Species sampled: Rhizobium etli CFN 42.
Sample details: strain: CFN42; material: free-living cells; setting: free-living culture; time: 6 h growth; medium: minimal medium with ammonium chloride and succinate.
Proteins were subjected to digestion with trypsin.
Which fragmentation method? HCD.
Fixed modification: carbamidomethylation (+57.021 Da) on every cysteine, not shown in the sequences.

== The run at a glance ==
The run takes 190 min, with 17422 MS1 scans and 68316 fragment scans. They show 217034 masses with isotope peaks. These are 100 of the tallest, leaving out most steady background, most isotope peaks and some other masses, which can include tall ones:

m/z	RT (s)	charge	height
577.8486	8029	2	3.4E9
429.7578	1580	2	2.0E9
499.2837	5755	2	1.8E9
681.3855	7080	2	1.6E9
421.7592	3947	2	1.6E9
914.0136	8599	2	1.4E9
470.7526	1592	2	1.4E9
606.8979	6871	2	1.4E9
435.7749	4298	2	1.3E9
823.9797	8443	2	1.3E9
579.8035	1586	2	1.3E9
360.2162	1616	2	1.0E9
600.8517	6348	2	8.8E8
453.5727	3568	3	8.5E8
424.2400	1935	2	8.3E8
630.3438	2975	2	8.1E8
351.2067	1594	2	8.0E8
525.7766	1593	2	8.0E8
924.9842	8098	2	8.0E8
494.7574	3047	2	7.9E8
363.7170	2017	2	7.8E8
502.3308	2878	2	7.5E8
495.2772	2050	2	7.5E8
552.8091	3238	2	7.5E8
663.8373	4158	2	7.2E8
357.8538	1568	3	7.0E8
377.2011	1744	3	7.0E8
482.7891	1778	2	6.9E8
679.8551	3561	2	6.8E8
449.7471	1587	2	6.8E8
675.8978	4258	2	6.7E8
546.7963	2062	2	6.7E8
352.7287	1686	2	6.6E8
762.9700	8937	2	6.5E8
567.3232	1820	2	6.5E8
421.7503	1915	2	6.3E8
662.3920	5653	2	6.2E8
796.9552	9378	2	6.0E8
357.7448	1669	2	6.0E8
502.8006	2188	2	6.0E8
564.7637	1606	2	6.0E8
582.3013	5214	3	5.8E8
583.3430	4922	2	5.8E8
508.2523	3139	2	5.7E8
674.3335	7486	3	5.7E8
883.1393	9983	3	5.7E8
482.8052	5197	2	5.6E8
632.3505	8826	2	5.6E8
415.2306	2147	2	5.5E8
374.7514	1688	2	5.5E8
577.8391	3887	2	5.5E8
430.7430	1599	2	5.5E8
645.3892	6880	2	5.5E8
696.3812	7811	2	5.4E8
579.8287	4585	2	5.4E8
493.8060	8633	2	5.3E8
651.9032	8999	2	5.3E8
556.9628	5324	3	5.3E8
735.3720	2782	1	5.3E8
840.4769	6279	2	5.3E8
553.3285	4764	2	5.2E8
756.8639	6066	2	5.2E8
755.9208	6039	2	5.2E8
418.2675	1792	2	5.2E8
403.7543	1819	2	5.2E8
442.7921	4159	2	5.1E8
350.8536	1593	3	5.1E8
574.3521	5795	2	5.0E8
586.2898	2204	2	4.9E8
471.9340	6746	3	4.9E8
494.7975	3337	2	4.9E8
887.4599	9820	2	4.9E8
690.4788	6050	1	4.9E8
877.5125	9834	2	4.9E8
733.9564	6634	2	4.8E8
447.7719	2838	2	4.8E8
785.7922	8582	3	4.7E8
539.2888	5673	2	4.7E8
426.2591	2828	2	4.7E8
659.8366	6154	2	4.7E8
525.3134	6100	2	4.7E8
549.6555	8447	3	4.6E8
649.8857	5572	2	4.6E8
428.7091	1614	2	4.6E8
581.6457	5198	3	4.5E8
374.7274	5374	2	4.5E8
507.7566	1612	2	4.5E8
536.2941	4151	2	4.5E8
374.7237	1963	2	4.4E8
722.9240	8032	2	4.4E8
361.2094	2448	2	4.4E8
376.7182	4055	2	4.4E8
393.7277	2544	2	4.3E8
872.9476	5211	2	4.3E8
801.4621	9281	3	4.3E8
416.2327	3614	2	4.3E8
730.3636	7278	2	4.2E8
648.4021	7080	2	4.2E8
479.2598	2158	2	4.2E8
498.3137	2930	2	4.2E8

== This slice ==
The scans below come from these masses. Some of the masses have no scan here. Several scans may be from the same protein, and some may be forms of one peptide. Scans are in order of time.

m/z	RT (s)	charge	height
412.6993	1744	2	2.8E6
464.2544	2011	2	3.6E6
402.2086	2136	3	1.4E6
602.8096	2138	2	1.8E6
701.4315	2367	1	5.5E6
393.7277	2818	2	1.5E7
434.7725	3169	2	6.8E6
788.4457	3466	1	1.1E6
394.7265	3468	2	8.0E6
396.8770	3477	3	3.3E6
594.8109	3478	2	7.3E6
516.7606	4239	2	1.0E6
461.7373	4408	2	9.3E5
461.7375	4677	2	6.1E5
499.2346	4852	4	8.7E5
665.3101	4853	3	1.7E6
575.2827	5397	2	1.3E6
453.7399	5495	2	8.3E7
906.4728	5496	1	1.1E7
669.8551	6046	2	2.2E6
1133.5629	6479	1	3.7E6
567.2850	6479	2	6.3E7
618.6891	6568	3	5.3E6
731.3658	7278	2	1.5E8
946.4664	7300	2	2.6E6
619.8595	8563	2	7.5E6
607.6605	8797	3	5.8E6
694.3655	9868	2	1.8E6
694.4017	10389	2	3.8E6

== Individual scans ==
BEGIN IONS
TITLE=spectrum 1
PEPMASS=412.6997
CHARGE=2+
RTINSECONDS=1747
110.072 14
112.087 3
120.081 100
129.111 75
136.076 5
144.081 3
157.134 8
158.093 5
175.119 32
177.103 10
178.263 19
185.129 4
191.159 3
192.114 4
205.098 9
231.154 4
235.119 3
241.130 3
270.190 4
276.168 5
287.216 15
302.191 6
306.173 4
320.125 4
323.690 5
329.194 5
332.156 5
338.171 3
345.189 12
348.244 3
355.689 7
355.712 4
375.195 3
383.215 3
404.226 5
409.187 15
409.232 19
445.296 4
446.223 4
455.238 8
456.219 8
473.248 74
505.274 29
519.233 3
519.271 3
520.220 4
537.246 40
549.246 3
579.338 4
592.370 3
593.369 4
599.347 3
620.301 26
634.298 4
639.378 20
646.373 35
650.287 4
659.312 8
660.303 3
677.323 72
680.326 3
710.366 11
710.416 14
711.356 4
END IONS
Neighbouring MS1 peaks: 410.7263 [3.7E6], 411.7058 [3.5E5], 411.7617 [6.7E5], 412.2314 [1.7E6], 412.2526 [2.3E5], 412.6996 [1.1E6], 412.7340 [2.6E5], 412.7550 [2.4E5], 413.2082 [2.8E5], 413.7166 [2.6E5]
Interpreted peaks:
  112.087 imm(R-NH3)
  120.081 imm(F)
  158.093 y(1)-NH3
  175.119 y(1)
  177.103 a(2)
  205.098 b(2)
  276.168 y(2)
  320.125 b(3)
  404.226 y(3)
  505.274 y(4)
  620.301 y(5)
  659.312 y(6)-H2O
  660.303 y(6)-NH3
  677.323 y(6)
Best candidate: FGDTQTR, 99%
Protein: Peptidase protein, M23/M37 family (RHE_CH03752, Q2K3T5)

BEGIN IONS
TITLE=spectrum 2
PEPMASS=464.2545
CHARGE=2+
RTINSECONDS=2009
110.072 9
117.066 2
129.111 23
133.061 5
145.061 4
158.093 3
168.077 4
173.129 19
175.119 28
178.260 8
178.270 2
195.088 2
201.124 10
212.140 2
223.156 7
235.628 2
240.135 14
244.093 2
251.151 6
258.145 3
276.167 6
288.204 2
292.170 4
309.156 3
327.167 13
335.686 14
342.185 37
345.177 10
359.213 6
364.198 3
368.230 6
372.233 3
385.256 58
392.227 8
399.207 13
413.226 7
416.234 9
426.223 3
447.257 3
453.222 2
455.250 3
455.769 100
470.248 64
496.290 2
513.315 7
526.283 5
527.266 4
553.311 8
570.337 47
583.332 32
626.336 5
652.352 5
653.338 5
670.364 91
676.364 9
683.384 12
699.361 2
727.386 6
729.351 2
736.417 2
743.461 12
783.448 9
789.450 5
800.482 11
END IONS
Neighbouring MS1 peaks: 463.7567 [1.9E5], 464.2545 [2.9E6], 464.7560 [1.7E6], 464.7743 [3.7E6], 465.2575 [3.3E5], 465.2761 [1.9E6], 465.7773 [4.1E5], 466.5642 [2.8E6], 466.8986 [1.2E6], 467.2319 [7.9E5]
Interpreted peaks:
  110.072 imm(H)
  158.093 y(1)-NH3
  173.129 a(2)
  175.119 y(1)
  201.124 b(2)
  364.198 y(7)^2
  426.223 y(4)
  455.250 prec-H2O^2
  626.336 y(6)
  727.386 y(7)
Best candidate: SLTSLHGGR, 35%
Protein: histidine kinase (RHE_CH01297, Q2KAN4), if the peptide is right

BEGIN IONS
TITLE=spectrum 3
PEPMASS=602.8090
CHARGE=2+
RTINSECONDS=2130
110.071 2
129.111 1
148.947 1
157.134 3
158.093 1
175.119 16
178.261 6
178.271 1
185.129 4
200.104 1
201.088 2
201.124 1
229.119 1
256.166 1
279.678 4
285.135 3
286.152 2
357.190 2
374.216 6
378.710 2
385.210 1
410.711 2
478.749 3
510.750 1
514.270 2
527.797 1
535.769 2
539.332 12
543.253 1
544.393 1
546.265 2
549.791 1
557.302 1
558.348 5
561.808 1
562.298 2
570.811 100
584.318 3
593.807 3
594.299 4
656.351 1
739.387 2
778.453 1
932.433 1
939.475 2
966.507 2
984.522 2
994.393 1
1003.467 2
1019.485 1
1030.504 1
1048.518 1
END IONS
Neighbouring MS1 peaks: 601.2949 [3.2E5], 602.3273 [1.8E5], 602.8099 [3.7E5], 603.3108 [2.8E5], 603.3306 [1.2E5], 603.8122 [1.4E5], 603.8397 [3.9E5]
Interpreted peaks:
  157.134 a(2)
  158.093 y(1)-NH3
  175.119 y(1)
  185.129 b(2)
  256.166 b(3)
  378.710 y(6)-CH4SO^2
  385.210 b(4)
  410.711 y(6)^2
  478.749 y(8)-CH4SO^2
  510.750 y(8)^2
  514.270 y(9)-CH4SO^2
  546.265 y(9)^2
  558.348 y(4)
  570.811 prec-CH4SO^2
  593.807 prec-H2O^2
  594.299 prec-NH3^2
  656.351 y(5)-NH3
  932.433 y(7)-NH3
  966.507 b(9)-CH4SO
  1003.467 y(8)-NH3
  1030.504 b(9)
Best candidate: LAAEM[+15.9949]DNLRR, 99%
Protein: Protein GrpE (grpE, Q2KD99)

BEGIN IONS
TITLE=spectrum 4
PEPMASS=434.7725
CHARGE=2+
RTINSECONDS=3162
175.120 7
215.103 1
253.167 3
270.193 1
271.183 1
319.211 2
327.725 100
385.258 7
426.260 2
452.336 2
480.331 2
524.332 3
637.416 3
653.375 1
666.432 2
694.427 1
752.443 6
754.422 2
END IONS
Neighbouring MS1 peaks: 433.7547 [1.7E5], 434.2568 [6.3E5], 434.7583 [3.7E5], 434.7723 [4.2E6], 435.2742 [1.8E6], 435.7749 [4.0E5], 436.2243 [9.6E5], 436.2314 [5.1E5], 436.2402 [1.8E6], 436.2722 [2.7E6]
Interpreted peaks:
  175.120 y(1)
  215.103 b(2)
  270.193 y(2)-H2O
  319.211 y(5)-NH3^2
  327.725 y(5)^2
  426.260 prec-NH3^2
  480.331 PLRI internal
  637.416 y(5)-NH3
  666.432 a(6)
  694.427 b(6)
  752.443 y(6)-NH3
Best candidate: VDPLRIR, 35%
Protein: Peptidase protein, M23/M37 family (RHE_CH03752, Q2K3T5), if the peptide is right

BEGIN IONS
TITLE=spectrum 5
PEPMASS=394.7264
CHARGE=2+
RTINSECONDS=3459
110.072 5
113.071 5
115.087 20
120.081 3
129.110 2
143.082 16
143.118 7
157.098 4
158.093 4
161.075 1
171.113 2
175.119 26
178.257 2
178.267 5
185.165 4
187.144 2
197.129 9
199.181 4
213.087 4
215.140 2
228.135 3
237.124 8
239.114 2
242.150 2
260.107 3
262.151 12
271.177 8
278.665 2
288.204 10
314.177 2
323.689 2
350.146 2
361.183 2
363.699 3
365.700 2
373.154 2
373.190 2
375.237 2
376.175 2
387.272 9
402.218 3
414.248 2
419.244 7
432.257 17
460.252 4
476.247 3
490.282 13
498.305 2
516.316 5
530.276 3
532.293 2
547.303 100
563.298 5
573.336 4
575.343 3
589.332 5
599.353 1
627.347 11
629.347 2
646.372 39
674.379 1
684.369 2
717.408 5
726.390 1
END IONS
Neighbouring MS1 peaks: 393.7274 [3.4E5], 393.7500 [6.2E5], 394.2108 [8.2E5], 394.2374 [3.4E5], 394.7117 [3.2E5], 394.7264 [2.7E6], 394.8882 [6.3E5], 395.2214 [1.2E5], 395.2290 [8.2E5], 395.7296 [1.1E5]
Interpreted peaks:
  115.087 a(2)
  143.082 b(2)
  143.118 AV-CO internal
  157.098 VG internal
  158.093 y(1)-NH3
  171.113 AV internal
  175.119 y(1)
  228.135 AVG internal
  242.150 b(3)
  260.107 GAM internal
  271.177 y(2)-NH3
  288.204 y(2)
  323.689 y(6)^2
  373.190 GAML internal
  402.218 y(3)-NH3
  419.244 y(3)
  490.282 y(4)
  530.276 y(5)-NH3
  547.303 y(5)
  629.347 y(6)-NH3
  646.372 y(6)
  717.408 y(7)
Best candidate: AAVGAMLR, 99%
Protein: Gamma-glutamyl phosphate reductase (proA, Q2K2X4)

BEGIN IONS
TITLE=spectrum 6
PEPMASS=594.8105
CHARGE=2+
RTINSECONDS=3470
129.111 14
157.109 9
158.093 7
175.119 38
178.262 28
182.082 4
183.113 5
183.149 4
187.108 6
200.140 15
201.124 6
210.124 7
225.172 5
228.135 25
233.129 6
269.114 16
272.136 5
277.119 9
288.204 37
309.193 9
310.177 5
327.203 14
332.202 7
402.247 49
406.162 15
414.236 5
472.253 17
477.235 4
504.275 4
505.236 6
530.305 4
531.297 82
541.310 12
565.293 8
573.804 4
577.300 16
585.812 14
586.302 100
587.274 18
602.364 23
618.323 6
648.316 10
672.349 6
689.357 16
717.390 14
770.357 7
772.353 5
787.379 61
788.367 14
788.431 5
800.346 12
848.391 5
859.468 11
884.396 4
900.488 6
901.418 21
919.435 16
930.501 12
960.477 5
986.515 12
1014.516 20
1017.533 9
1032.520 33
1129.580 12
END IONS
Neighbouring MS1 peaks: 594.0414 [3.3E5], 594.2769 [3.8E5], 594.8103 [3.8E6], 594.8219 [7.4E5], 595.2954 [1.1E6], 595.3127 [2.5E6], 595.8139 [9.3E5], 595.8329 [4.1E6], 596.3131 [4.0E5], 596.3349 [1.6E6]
Interpreted peaks:
  157.109 y(1)-H2O
  158.093 y(1)-NH3
  175.119 y(1)
  200.140 NL-CO internal
  228.135 NL internal
  288.204 y(2)
  402.247 y(3)
  541.310 b(5)
  585.812 prec-H2O^2
  586.302 prec-NH3^2
  648.316 y(5)
  672.349 b(6)
  770.357 b(7)-NH3
  787.379 b(7)
  848.391 y(7)
  884.396 b(8)-NH3
  901.418 b(8)
  919.435 y(8)
  986.515 a(9)
  1014.516 b(9)
  1032.520 y(9)
Best candidate: RLAAEMDNLR, 99%
Protein: Protein GrpE (grpE, Q2KD99)

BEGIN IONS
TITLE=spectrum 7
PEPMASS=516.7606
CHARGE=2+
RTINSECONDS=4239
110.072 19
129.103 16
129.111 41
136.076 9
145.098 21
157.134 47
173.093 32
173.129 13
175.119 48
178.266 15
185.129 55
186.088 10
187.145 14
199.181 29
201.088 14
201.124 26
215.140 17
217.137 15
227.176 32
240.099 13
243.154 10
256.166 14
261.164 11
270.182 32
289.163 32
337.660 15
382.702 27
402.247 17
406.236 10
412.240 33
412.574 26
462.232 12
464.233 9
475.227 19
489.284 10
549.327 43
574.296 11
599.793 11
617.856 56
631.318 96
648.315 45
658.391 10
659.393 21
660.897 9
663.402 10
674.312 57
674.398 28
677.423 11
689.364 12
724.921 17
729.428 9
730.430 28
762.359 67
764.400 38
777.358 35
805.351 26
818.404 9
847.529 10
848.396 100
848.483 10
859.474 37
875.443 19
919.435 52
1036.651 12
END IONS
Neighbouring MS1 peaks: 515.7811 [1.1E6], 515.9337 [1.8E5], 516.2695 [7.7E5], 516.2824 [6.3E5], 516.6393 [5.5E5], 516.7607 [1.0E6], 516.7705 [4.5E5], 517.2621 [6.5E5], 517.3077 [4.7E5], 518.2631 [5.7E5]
Against scan 6, this peptide measures about 156.10 Da lighter. Shared peaks include that scan's y(1), y(3), y(5), y(7) and y(8).
Interpreted peaks:
  157.134 a(2)
  175.119 y(1)
  185.129 b(2)
  256.166 b(3)
  402.247 y(3)
  648.315 y(5)
  777.358 y(6)
  848.396 y(7)
  919.435 y(8)
Best candidate: LAAEMDNLR, 99%
Protein: Protein GrpE (grpE, Q2KD99)

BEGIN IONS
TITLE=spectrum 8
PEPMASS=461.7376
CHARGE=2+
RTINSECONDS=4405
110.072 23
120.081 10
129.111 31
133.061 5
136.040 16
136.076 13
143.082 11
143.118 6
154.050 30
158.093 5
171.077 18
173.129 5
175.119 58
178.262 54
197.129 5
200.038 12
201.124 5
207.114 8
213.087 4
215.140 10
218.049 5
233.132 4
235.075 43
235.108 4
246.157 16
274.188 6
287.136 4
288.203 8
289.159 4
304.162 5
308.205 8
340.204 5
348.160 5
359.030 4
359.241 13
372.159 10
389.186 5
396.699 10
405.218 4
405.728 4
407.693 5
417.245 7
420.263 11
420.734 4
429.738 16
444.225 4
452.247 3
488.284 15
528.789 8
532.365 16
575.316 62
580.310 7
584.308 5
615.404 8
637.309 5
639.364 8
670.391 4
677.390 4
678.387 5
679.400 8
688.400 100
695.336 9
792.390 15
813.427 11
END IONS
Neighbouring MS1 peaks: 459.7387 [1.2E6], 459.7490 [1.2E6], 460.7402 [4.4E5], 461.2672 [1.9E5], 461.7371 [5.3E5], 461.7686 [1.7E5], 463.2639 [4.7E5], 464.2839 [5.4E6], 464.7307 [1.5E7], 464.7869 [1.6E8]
Interpreted peaks:
  158.093 y(1)-NH3
  171.077 b(2)-CH4SO
  175.119 y(1)
  235.075 b(2)
  287.136 y(2)-NH3
  304.162 y(2)
  348.160 b(3)
  417.245 y(3)
  429.738 prec-CH4SO^2
  488.284 y(4)
  575.316 y(5)
  670.391 y(6)-H2O
  688.400 y(6)
Best candidate: SM[+15.9949]LSALER, 99%
Protein: Protein GrpE (grpE, Q2KD99)

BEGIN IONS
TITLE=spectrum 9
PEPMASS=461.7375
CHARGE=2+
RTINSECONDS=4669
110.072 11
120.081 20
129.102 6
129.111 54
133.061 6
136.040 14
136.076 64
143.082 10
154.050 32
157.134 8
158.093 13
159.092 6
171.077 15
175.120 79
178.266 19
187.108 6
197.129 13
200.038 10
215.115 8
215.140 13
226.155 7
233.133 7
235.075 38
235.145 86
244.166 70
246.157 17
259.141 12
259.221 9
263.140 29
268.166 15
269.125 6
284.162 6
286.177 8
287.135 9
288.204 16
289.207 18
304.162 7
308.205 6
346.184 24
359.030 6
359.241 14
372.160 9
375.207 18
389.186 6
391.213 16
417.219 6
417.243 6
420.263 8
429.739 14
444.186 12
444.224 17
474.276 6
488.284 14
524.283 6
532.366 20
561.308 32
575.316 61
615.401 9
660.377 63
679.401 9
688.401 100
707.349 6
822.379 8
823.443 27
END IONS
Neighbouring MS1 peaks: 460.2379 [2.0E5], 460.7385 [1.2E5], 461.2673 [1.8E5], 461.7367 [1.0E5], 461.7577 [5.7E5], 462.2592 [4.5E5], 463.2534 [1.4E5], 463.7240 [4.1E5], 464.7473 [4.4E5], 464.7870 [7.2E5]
The same precursor as scan 8, but 4 min later. Recurring here: scan 8's b(2), y(1), y(2), y(3), y(4), y(5) and y(6).
Interpreted peaks:
  158.093 y(1)-NH3
  171.077 b(2)-CH4SO
  175.120 y(1)
  235.075 b(2)
  284.162 b(3)-CH4SO
  287.135 y(2)-NH3
  304.162 y(2)
  417.243 y(3)
  429.739 prec-CH4SO^2
  488.284 y(4)
  575.316 y(5)
  688.401 y(6)
Best candidate: SM[+15.9949]LSALER, 99%
Protein: Protein GrpE (grpE, Q2KD99)
Probably mixed in: VYVSVMPK [z=2] - y(2) 244.166, b(2) 263.140, y(3) 375.207, y(4) 474.276, y(5) 561.308, y(6) 660.377, y(7) 823.443

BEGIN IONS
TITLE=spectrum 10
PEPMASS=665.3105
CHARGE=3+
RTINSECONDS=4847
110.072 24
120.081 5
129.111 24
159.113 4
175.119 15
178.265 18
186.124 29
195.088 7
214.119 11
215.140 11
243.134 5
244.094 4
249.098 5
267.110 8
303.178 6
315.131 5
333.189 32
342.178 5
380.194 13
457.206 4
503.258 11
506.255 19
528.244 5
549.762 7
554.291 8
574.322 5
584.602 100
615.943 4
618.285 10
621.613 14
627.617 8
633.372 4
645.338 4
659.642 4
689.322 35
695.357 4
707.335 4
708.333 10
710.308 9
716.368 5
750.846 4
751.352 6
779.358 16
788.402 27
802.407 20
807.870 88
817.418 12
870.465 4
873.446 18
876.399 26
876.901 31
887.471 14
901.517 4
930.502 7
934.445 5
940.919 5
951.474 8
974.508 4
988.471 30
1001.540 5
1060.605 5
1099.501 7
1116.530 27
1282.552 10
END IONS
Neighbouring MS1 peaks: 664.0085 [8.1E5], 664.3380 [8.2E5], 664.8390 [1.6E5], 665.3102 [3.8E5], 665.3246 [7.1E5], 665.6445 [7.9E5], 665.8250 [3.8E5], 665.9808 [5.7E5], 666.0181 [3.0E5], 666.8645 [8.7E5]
Interpreted peaks:
  110.072 imm(H)
  120.081 imm(F)
  175.119 y(1)
  215.140 a(2)
  243.134 b(2)
  333.189 y(3)
  380.194 b(3)
  506.255 y(8)^2
  584.602 y(15)^3
  627.617 y(16)^3
  659.642 prec-NH3^3
  707.335 y(11)^2
  708.333 y(6)
  750.846 y(12)^2
  751.352 y(12)^2 M+1
  779.358 y(13)^2
  807.870 y(14)^2
  876.399 y(15)^2
  876.901 y(15)^2 M+1
  940.919 y(16)^2
Best candidate: IEHGGSWSEFRPYDGTR, 99%
Protein: UDP-3-O-acyl-N-acetylglucosamine deacetylase (lpxC, Q2K6C9)

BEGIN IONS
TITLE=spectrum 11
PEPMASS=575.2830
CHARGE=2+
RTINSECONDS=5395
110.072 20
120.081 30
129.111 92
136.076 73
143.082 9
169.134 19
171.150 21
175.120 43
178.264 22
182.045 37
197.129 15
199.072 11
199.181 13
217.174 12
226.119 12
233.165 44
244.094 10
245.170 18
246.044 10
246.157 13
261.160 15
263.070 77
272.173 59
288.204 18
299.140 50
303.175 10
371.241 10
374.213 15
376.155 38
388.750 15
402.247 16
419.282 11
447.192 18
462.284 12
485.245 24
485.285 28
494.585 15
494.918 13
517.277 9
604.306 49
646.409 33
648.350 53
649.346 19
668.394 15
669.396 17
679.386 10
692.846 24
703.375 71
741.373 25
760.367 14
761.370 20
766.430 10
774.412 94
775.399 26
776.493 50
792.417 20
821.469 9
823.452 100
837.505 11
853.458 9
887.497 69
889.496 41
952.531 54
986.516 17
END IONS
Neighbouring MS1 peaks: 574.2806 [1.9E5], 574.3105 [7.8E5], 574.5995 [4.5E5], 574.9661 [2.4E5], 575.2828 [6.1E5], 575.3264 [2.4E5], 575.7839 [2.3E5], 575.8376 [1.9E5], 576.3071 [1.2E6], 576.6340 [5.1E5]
Interpreted peaks:
  175.120 y(1)
  199.072 b(2)-CH4SO
  263.070 b(2)
  288.204 y(2)
  376.155 b(3)
  402.247 y(3)
  447.192 b(4)
  517.277 y(4)
  604.306 y(5)
  703.375 y(6)
  774.412 y(7)
  887.497 y(8)
Best candidate: DM[+15.9949]LAVSDNLR, 99%
Protein: Protein GrpE (grpE, Q2KD99)

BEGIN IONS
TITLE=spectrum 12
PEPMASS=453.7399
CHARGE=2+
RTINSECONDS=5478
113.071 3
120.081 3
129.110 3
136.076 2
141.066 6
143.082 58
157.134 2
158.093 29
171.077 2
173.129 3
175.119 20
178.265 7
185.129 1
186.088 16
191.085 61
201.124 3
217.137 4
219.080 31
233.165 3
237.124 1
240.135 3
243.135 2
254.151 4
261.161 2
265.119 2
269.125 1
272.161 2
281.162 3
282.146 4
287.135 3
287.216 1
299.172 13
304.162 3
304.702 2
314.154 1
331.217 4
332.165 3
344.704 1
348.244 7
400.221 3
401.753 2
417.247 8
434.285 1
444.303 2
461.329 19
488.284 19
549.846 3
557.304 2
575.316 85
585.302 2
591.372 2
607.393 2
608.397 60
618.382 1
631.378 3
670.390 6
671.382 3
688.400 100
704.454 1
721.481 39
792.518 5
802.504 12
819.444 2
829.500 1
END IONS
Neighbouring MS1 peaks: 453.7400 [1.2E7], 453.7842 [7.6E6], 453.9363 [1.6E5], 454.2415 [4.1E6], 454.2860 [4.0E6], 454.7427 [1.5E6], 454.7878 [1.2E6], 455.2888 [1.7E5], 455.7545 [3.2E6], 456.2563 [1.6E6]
Relative to scan 9, the neutral mass is about 16.00 Da lighter. Recurring here: that scan's y(1), y(2), y(3), y(4), y(5) and y(6). Moved by the same mass: scan 9's b(2) to 219.080.
Interpreted peaks:
  157.134 AL-CO internal
  158.093 y(1)-NH3
  173.129 LS-CO internal
  175.119 y(1)
  185.129 AL internal
  191.085 a(2)
  201.124 LS internal
  219.080 b(2)
  243.135 LE internal
  254.151 LSA-H2O internal
  272.161 LSA internal
  287.135 y(2)-NH3
  304.162 y(2)
  314.154 b(3)-H2O
  332.165 b(3)
  344.704 y(6)^2
  400.221 y(3)-NH3
  417.247 y(3)
  488.284 y(4)
  557.304 y(5)-H2O
  575.316 y(5)
  585.302 b(6)-H2O
  670.390 y(6)-H2O
  688.400 y(6)
  819.444 y(7)
Best candidate: SMLSALER, 95%
Protein: Protein GrpE (grpE, Q2KD99)

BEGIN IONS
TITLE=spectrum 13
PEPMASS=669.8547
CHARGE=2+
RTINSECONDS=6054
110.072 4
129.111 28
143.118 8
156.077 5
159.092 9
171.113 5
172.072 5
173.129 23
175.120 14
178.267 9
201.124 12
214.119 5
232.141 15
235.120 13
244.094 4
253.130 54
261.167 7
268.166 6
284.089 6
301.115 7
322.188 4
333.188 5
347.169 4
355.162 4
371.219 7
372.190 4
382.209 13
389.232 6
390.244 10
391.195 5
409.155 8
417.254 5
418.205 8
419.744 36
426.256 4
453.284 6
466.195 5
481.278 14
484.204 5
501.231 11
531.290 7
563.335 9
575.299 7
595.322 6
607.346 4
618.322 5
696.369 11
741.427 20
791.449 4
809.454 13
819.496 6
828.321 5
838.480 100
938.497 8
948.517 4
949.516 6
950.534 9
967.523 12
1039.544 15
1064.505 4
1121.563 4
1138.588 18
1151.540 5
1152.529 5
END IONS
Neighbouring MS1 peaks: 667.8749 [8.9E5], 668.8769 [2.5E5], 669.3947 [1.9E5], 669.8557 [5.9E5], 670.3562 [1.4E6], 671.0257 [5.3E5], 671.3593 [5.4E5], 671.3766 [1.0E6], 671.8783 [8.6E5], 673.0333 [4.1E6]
Interpreted peaks:
  143.118 LG-CO internal
  171.113 LG internal
  172.072 GN internal
  173.129 a(2)
  175.120 y(1)
  201.124 b(2)
  232.141 y(2)
  244.094 NE internal
  301.115 GNE internal
  347.169 y(3)
  355.162 b(4)-NH3
  371.219 y(7)^2
  372.190 b(4)
  418.205 y(4)
  419.744 y(8)^2
  484.204 b(5)-NH3
  501.231 b(5)
  531.290 y(5)
  607.346 PPLLAD internal
  741.427 y(7)
  838.480 y(8)
  949.516 y(9)-H2O
  967.523 y(9)
  1121.563 y(11)-NH3
  1138.588 y(11)
Best candidate: SLGNEPPLLADGR, 99%
Protein: Peptidase protein, M23/M37 family (RHE_CH03752, Q2K3T5)

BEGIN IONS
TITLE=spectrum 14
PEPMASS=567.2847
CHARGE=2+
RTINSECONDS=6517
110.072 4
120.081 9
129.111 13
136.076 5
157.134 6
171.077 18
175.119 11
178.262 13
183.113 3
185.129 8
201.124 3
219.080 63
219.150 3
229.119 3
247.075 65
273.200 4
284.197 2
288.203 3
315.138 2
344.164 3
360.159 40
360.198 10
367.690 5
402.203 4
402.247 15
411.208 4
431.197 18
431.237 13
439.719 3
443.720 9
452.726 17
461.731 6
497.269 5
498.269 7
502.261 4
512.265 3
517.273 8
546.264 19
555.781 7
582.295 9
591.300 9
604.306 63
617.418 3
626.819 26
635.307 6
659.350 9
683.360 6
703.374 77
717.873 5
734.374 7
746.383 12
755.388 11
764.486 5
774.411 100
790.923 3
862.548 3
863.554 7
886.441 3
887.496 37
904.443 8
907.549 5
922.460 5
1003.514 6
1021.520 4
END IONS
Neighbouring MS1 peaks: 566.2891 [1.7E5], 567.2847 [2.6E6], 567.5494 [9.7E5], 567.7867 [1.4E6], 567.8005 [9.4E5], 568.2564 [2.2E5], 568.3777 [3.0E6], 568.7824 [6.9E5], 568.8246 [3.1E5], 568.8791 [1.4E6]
Relative to scan 11, this peptide measures about 16.00 Da lighter. The peaks in common include scan 11's y(1), y(2), y(3), y(4), y(5), y(6), y(7) and y(8). Moved by the same mass: that scan's b(2) to 247.075, b(3) to 360.159, b(4) to 431.197.
Interpreted peaks:
  157.134 LA-CO internal
  175.119 y(1)
  185.129 LA internal
  219.080 a(2)
  247.075 b(2)
  284.197 LAV internal
  288.203 y(2)
  360.159 b(3)
  402.247 y(3)
  431.197 b(4)
  517.273 y(4)
  604.306 y(5)
  703.374 y(6)
  774.411 y(7)
  887.496 y(8)
Best candidate: DMLAVSDNLR, 99%
Protein: Protein GrpE (grpE, Q2KD99)

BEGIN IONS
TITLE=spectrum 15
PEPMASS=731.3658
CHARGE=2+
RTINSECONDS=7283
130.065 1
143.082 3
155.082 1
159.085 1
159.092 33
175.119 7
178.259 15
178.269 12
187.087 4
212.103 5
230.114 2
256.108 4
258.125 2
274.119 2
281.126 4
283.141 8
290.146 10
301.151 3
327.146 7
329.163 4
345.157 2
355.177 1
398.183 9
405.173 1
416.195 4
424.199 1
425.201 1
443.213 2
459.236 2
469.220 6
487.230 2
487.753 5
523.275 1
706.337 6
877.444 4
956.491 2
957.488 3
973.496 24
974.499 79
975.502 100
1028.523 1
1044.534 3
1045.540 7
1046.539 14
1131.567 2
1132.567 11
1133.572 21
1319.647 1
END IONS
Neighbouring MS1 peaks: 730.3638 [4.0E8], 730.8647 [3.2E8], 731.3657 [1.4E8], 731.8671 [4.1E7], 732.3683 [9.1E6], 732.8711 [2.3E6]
Interpreted peaks: no ion series assigned
Best candidate: not identified
Several fragments fit a peptide of similar m/z: AAWSAPGISTLDDR [z=2] - b(2) 143.082, y(1) 175.119, y(2) 290.146, b(3) 329.163, y(3) 405.173, b(4) 416.195, b(5) 487.230, y(6) 706.337, y(9) 973.496, y(10) 1044.534, y(11) 1131.567

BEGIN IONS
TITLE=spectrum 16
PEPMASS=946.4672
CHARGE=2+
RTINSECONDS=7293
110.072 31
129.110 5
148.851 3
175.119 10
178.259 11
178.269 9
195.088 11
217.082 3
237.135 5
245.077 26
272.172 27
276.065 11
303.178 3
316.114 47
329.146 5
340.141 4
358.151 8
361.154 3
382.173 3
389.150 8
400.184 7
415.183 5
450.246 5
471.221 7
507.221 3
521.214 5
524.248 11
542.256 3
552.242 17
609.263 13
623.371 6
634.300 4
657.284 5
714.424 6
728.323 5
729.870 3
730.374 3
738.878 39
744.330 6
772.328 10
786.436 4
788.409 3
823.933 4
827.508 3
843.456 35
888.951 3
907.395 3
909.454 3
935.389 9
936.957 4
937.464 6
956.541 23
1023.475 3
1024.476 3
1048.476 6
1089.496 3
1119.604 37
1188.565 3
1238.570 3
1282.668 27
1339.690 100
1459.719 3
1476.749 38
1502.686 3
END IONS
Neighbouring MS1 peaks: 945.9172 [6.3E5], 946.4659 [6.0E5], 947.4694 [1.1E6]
Interpreted peaks: no ion series assigned
Best candidate: not identified

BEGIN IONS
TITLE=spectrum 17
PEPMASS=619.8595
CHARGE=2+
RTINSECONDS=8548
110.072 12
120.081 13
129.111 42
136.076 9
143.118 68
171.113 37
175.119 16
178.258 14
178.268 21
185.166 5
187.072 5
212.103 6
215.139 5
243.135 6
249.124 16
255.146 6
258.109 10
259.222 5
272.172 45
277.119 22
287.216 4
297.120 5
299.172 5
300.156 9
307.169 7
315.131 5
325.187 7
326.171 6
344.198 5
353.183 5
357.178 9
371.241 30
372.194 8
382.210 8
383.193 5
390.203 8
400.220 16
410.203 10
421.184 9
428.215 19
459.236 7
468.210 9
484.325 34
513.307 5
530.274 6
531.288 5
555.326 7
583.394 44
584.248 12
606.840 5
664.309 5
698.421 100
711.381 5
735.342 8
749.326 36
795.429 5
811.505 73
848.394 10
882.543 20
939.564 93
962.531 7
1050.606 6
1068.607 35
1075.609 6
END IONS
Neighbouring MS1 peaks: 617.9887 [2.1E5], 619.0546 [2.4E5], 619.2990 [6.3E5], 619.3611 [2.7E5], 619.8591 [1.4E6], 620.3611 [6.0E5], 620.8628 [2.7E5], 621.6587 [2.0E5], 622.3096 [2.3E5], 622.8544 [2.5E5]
Interpreted peaks:
  143.118 a(2)
  171.113 b(2)
  175.119 y(1)
  187.072 EG internal
  215.139 LE-CO internal
  243.135 LE internal
  255.146 y(2)-NH3
  258.109 EGA internal
  272.172 y(2)
  300.156 b(3)
  357.178 b(4)
  371.241 y(3)
  400.220 a(5)
  410.203 b(5)-H2O
  428.215 b(5)
  484.325 y(4)
  583.394 y(5)
  698.421 y(6)
  811.505 y(7)
  882.543 y(8)
  939.564 y(9)
  1050.606 y(10)-H2O
  1068.607 y(10)
Best candidate: GLEGAIDVIVPR, 99%
Protein: Gamma-glutamyl phosphate reductase (proA, Q2K2X4)

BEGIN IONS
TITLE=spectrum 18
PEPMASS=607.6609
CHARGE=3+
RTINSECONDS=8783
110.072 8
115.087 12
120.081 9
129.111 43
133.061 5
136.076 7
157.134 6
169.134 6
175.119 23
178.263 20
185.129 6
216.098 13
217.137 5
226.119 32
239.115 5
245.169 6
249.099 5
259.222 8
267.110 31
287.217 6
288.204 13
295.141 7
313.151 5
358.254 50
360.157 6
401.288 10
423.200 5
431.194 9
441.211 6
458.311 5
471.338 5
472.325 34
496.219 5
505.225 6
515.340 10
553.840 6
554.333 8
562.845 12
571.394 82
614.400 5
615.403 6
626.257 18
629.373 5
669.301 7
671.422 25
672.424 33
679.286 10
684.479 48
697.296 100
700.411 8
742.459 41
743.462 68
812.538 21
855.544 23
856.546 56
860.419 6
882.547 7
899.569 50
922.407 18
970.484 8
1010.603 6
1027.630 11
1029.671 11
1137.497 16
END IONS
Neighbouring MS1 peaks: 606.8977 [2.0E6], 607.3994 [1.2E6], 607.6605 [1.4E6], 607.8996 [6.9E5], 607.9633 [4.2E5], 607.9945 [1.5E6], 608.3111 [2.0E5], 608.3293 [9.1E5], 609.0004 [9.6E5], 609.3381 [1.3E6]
Interpreted peaks:
  110.072 imm(H)
  120.081 imm(F)
  157.134 AL-CO internal
  175.119 y(1)
  185.129 AL internal
  216.098 QS internal
  226.119 PQ internal
  239.115 a(2)
  249.099 b(2)-H2O
  267.110 b(2)
  288.204 y(2)
  295.141 PQS-H2O internal
  313.151 PQS internal
  360.157 PFD internal
  401.288 y(3)
  431.194 PFDA internal
  441.211 PQSQ internal
  472.325 y(4)
  496.219 b(9)-H2O^2
  505.225 b(9)^2
  553.840 y(10)-H2O^2
  554.333 y(10)-NH3^2
  562.845 y(10)^2
  571.394 y(5)
  626.257 b(5)
  669.301 a(6)
  679.286 b(6)-H2O
  684.479 y(6)
  697.296 b(6)
  812.538 y(7)
  882.547 y(8)-NH3
  899.569 y(8)
  922.407 b(8)
  1010.603 y(9)-NH3
  1027.630 y(9)
  1137.497 b(10)
Best candidate: HEPFDAPQSQIVALLR, 99%
Protein: Plasmid partitioning protein RepAe (repAe, Q2JZZ2)

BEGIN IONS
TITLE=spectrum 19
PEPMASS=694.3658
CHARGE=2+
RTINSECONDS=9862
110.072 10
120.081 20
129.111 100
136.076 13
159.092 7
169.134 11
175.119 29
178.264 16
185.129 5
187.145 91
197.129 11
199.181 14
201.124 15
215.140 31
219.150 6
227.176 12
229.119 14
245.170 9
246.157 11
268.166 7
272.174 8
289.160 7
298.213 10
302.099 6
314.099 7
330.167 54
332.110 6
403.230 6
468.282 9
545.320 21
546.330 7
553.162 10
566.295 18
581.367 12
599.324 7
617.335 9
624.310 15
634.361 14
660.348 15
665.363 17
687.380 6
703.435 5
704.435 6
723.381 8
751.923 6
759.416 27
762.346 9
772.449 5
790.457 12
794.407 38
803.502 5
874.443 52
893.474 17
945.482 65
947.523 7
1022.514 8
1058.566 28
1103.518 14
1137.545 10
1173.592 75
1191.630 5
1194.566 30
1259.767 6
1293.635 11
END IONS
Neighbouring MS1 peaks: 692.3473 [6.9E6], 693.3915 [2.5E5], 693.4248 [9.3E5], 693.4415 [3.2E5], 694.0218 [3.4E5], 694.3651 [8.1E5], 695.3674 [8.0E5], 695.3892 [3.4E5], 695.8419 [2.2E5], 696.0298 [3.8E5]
Interpreted peaks:
  159.092 imm(W)
  175.119 y(1)
  185.129 LA internal
  187.145 a(2)
  197.129 b(2)-H2O
  201.124 LD-CO internal
  215.140 b(2)
  229.119 LD internal
  246.157 y(2)
  330.167 b(3)
  545.320 y(4)
  660.348 y(5)
  759.416 y(6)
  874.443 y(7)
  945.482 y(8)
  1058.566 y(9)
  1173.592 y(10)
Best candidate: TLDLADVDWIAR, 99%
Protein: Transcriptional regulator protein (RHE_CH00536, Q2KCT2)

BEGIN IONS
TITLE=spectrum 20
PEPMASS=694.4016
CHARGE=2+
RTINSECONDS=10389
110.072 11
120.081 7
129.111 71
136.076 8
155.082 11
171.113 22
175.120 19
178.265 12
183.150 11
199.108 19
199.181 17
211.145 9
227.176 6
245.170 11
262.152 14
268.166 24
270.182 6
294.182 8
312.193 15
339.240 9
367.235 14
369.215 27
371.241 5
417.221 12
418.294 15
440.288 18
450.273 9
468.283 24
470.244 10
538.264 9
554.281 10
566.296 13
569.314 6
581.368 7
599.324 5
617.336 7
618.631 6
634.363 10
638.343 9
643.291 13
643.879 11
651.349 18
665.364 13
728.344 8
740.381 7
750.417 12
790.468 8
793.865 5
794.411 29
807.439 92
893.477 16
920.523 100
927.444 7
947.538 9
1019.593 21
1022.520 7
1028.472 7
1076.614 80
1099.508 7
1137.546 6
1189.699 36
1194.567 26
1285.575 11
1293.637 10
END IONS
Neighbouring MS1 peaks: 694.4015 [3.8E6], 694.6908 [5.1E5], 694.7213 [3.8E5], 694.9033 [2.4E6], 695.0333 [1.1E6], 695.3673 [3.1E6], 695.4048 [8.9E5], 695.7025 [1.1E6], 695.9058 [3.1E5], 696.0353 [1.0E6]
Interpreted peaks:
  120.081 imm(F)
  171.113 a(2)
  175.120 y(1)
  183.150 PL-CO internal
  199.108 b(2)
  211.145 PL internal
  262.152 y(2)
  268.166 PLG internal
  270.182 LGV internal
  294.182 b(3)-H2O
  312.193 b(3)
  367.235 PLGV internal
  369.215 b(4)
  440.288 a(5)
  450.273 b(5)-H2O
  468.283 b(5)
  538.264 y(4)
  581.368 b(6)
  643.879 y(12)^2
  651.349 y(5)
  750.417 y(6)
  807.439 y(7)
  920.523 y(8)
  1019.593 y(9)
  1076.614 y(10)
  1189.699 y(11)
Best candidate: TPLGVIGVIFESR, 99%
Protein: Gamma-glutamyl phosphate reductase (proA, Q2K2X4)

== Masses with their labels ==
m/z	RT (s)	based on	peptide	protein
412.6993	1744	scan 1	FGDTQTR	Peptidase protein, M23/M37 family (Q2K3T5)
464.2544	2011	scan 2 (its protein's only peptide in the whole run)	SLTSLHGGR (only a guess)	histidine kinase (Q2KAN4), if the peptide is right (rests on one peptide)
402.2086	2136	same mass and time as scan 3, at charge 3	LAAEM[+15.9949]DNLRR	grpE
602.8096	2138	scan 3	LAAEM[+15.9949]DNLRR	grpE
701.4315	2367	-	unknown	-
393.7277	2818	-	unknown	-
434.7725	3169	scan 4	VDPLRIR (only a guess)	Peptidase protein, M23/M37 family (Q2K3T5), if the peptide is right
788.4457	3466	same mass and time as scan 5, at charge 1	AAVGAMLR	proA
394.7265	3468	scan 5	AAVGAMLR	proA
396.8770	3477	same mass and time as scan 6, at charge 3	RLAAEMDNLR	grpE
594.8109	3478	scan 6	RLAAEMDNLR	grpE
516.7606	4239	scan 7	LAAEMDNLR	grpE
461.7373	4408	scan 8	SM[+15.9949]LSALER	grpE
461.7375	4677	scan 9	SM[+15.9949]LSALER	grpE
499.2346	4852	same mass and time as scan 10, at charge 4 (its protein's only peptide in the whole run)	IEHGGSWSEFRPYDGTR	lpxC (rests on one peptide)
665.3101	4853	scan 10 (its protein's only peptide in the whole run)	IEHGGSWSEFRPYDGTR	lpxC (rests on one peptide)
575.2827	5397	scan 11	DM[+15.9949]LAVSDNLR	grpE
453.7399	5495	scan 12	SMLSALER	grpE
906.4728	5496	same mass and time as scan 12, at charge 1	SMLSALER	grpE
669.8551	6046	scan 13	SLGNEPPLLADGR	Peptidase protein, M23/M37 family (Q2K3T5)
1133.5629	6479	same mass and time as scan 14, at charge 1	DMLAVSDNLR	grpE
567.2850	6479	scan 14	DMLAVSDNLR	grpE
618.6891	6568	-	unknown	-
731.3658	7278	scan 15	unknown	-
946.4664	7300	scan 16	unknown	-
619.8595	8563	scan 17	GLEGAIDVIVPR	proA
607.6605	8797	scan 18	HEPFDAPQSQIVALLR	repAe
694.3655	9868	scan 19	TLDLADVDWIAR	Transcriptional regulator protein (Q2KCT2)
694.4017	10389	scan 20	TPLGVIGVIFESR	proA

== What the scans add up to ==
- Scans 1 and 13: 2 peptides of Peptidase protein, M23/M37 family (RHE_CH03752, Q2K3T5). These scans cover residues 4-16 and 443-449 of its 640 residues. Scan 4 may belong here too.
- Scans 3, 6, 7, 8, 9, 11, 12 and 14: 5 peptides of Protein GrpE (grpE, Q2KD99). These scans cover residues 57-67, 87-96 and 127-134 of its 211 residues.
- Scans 5, 17 and 20: 3 peptides of Gamma-glutamyl phosphate reductase (proA, Q2K2X4). These scans cover residues 123-135 and 195-214 of its 427 residues.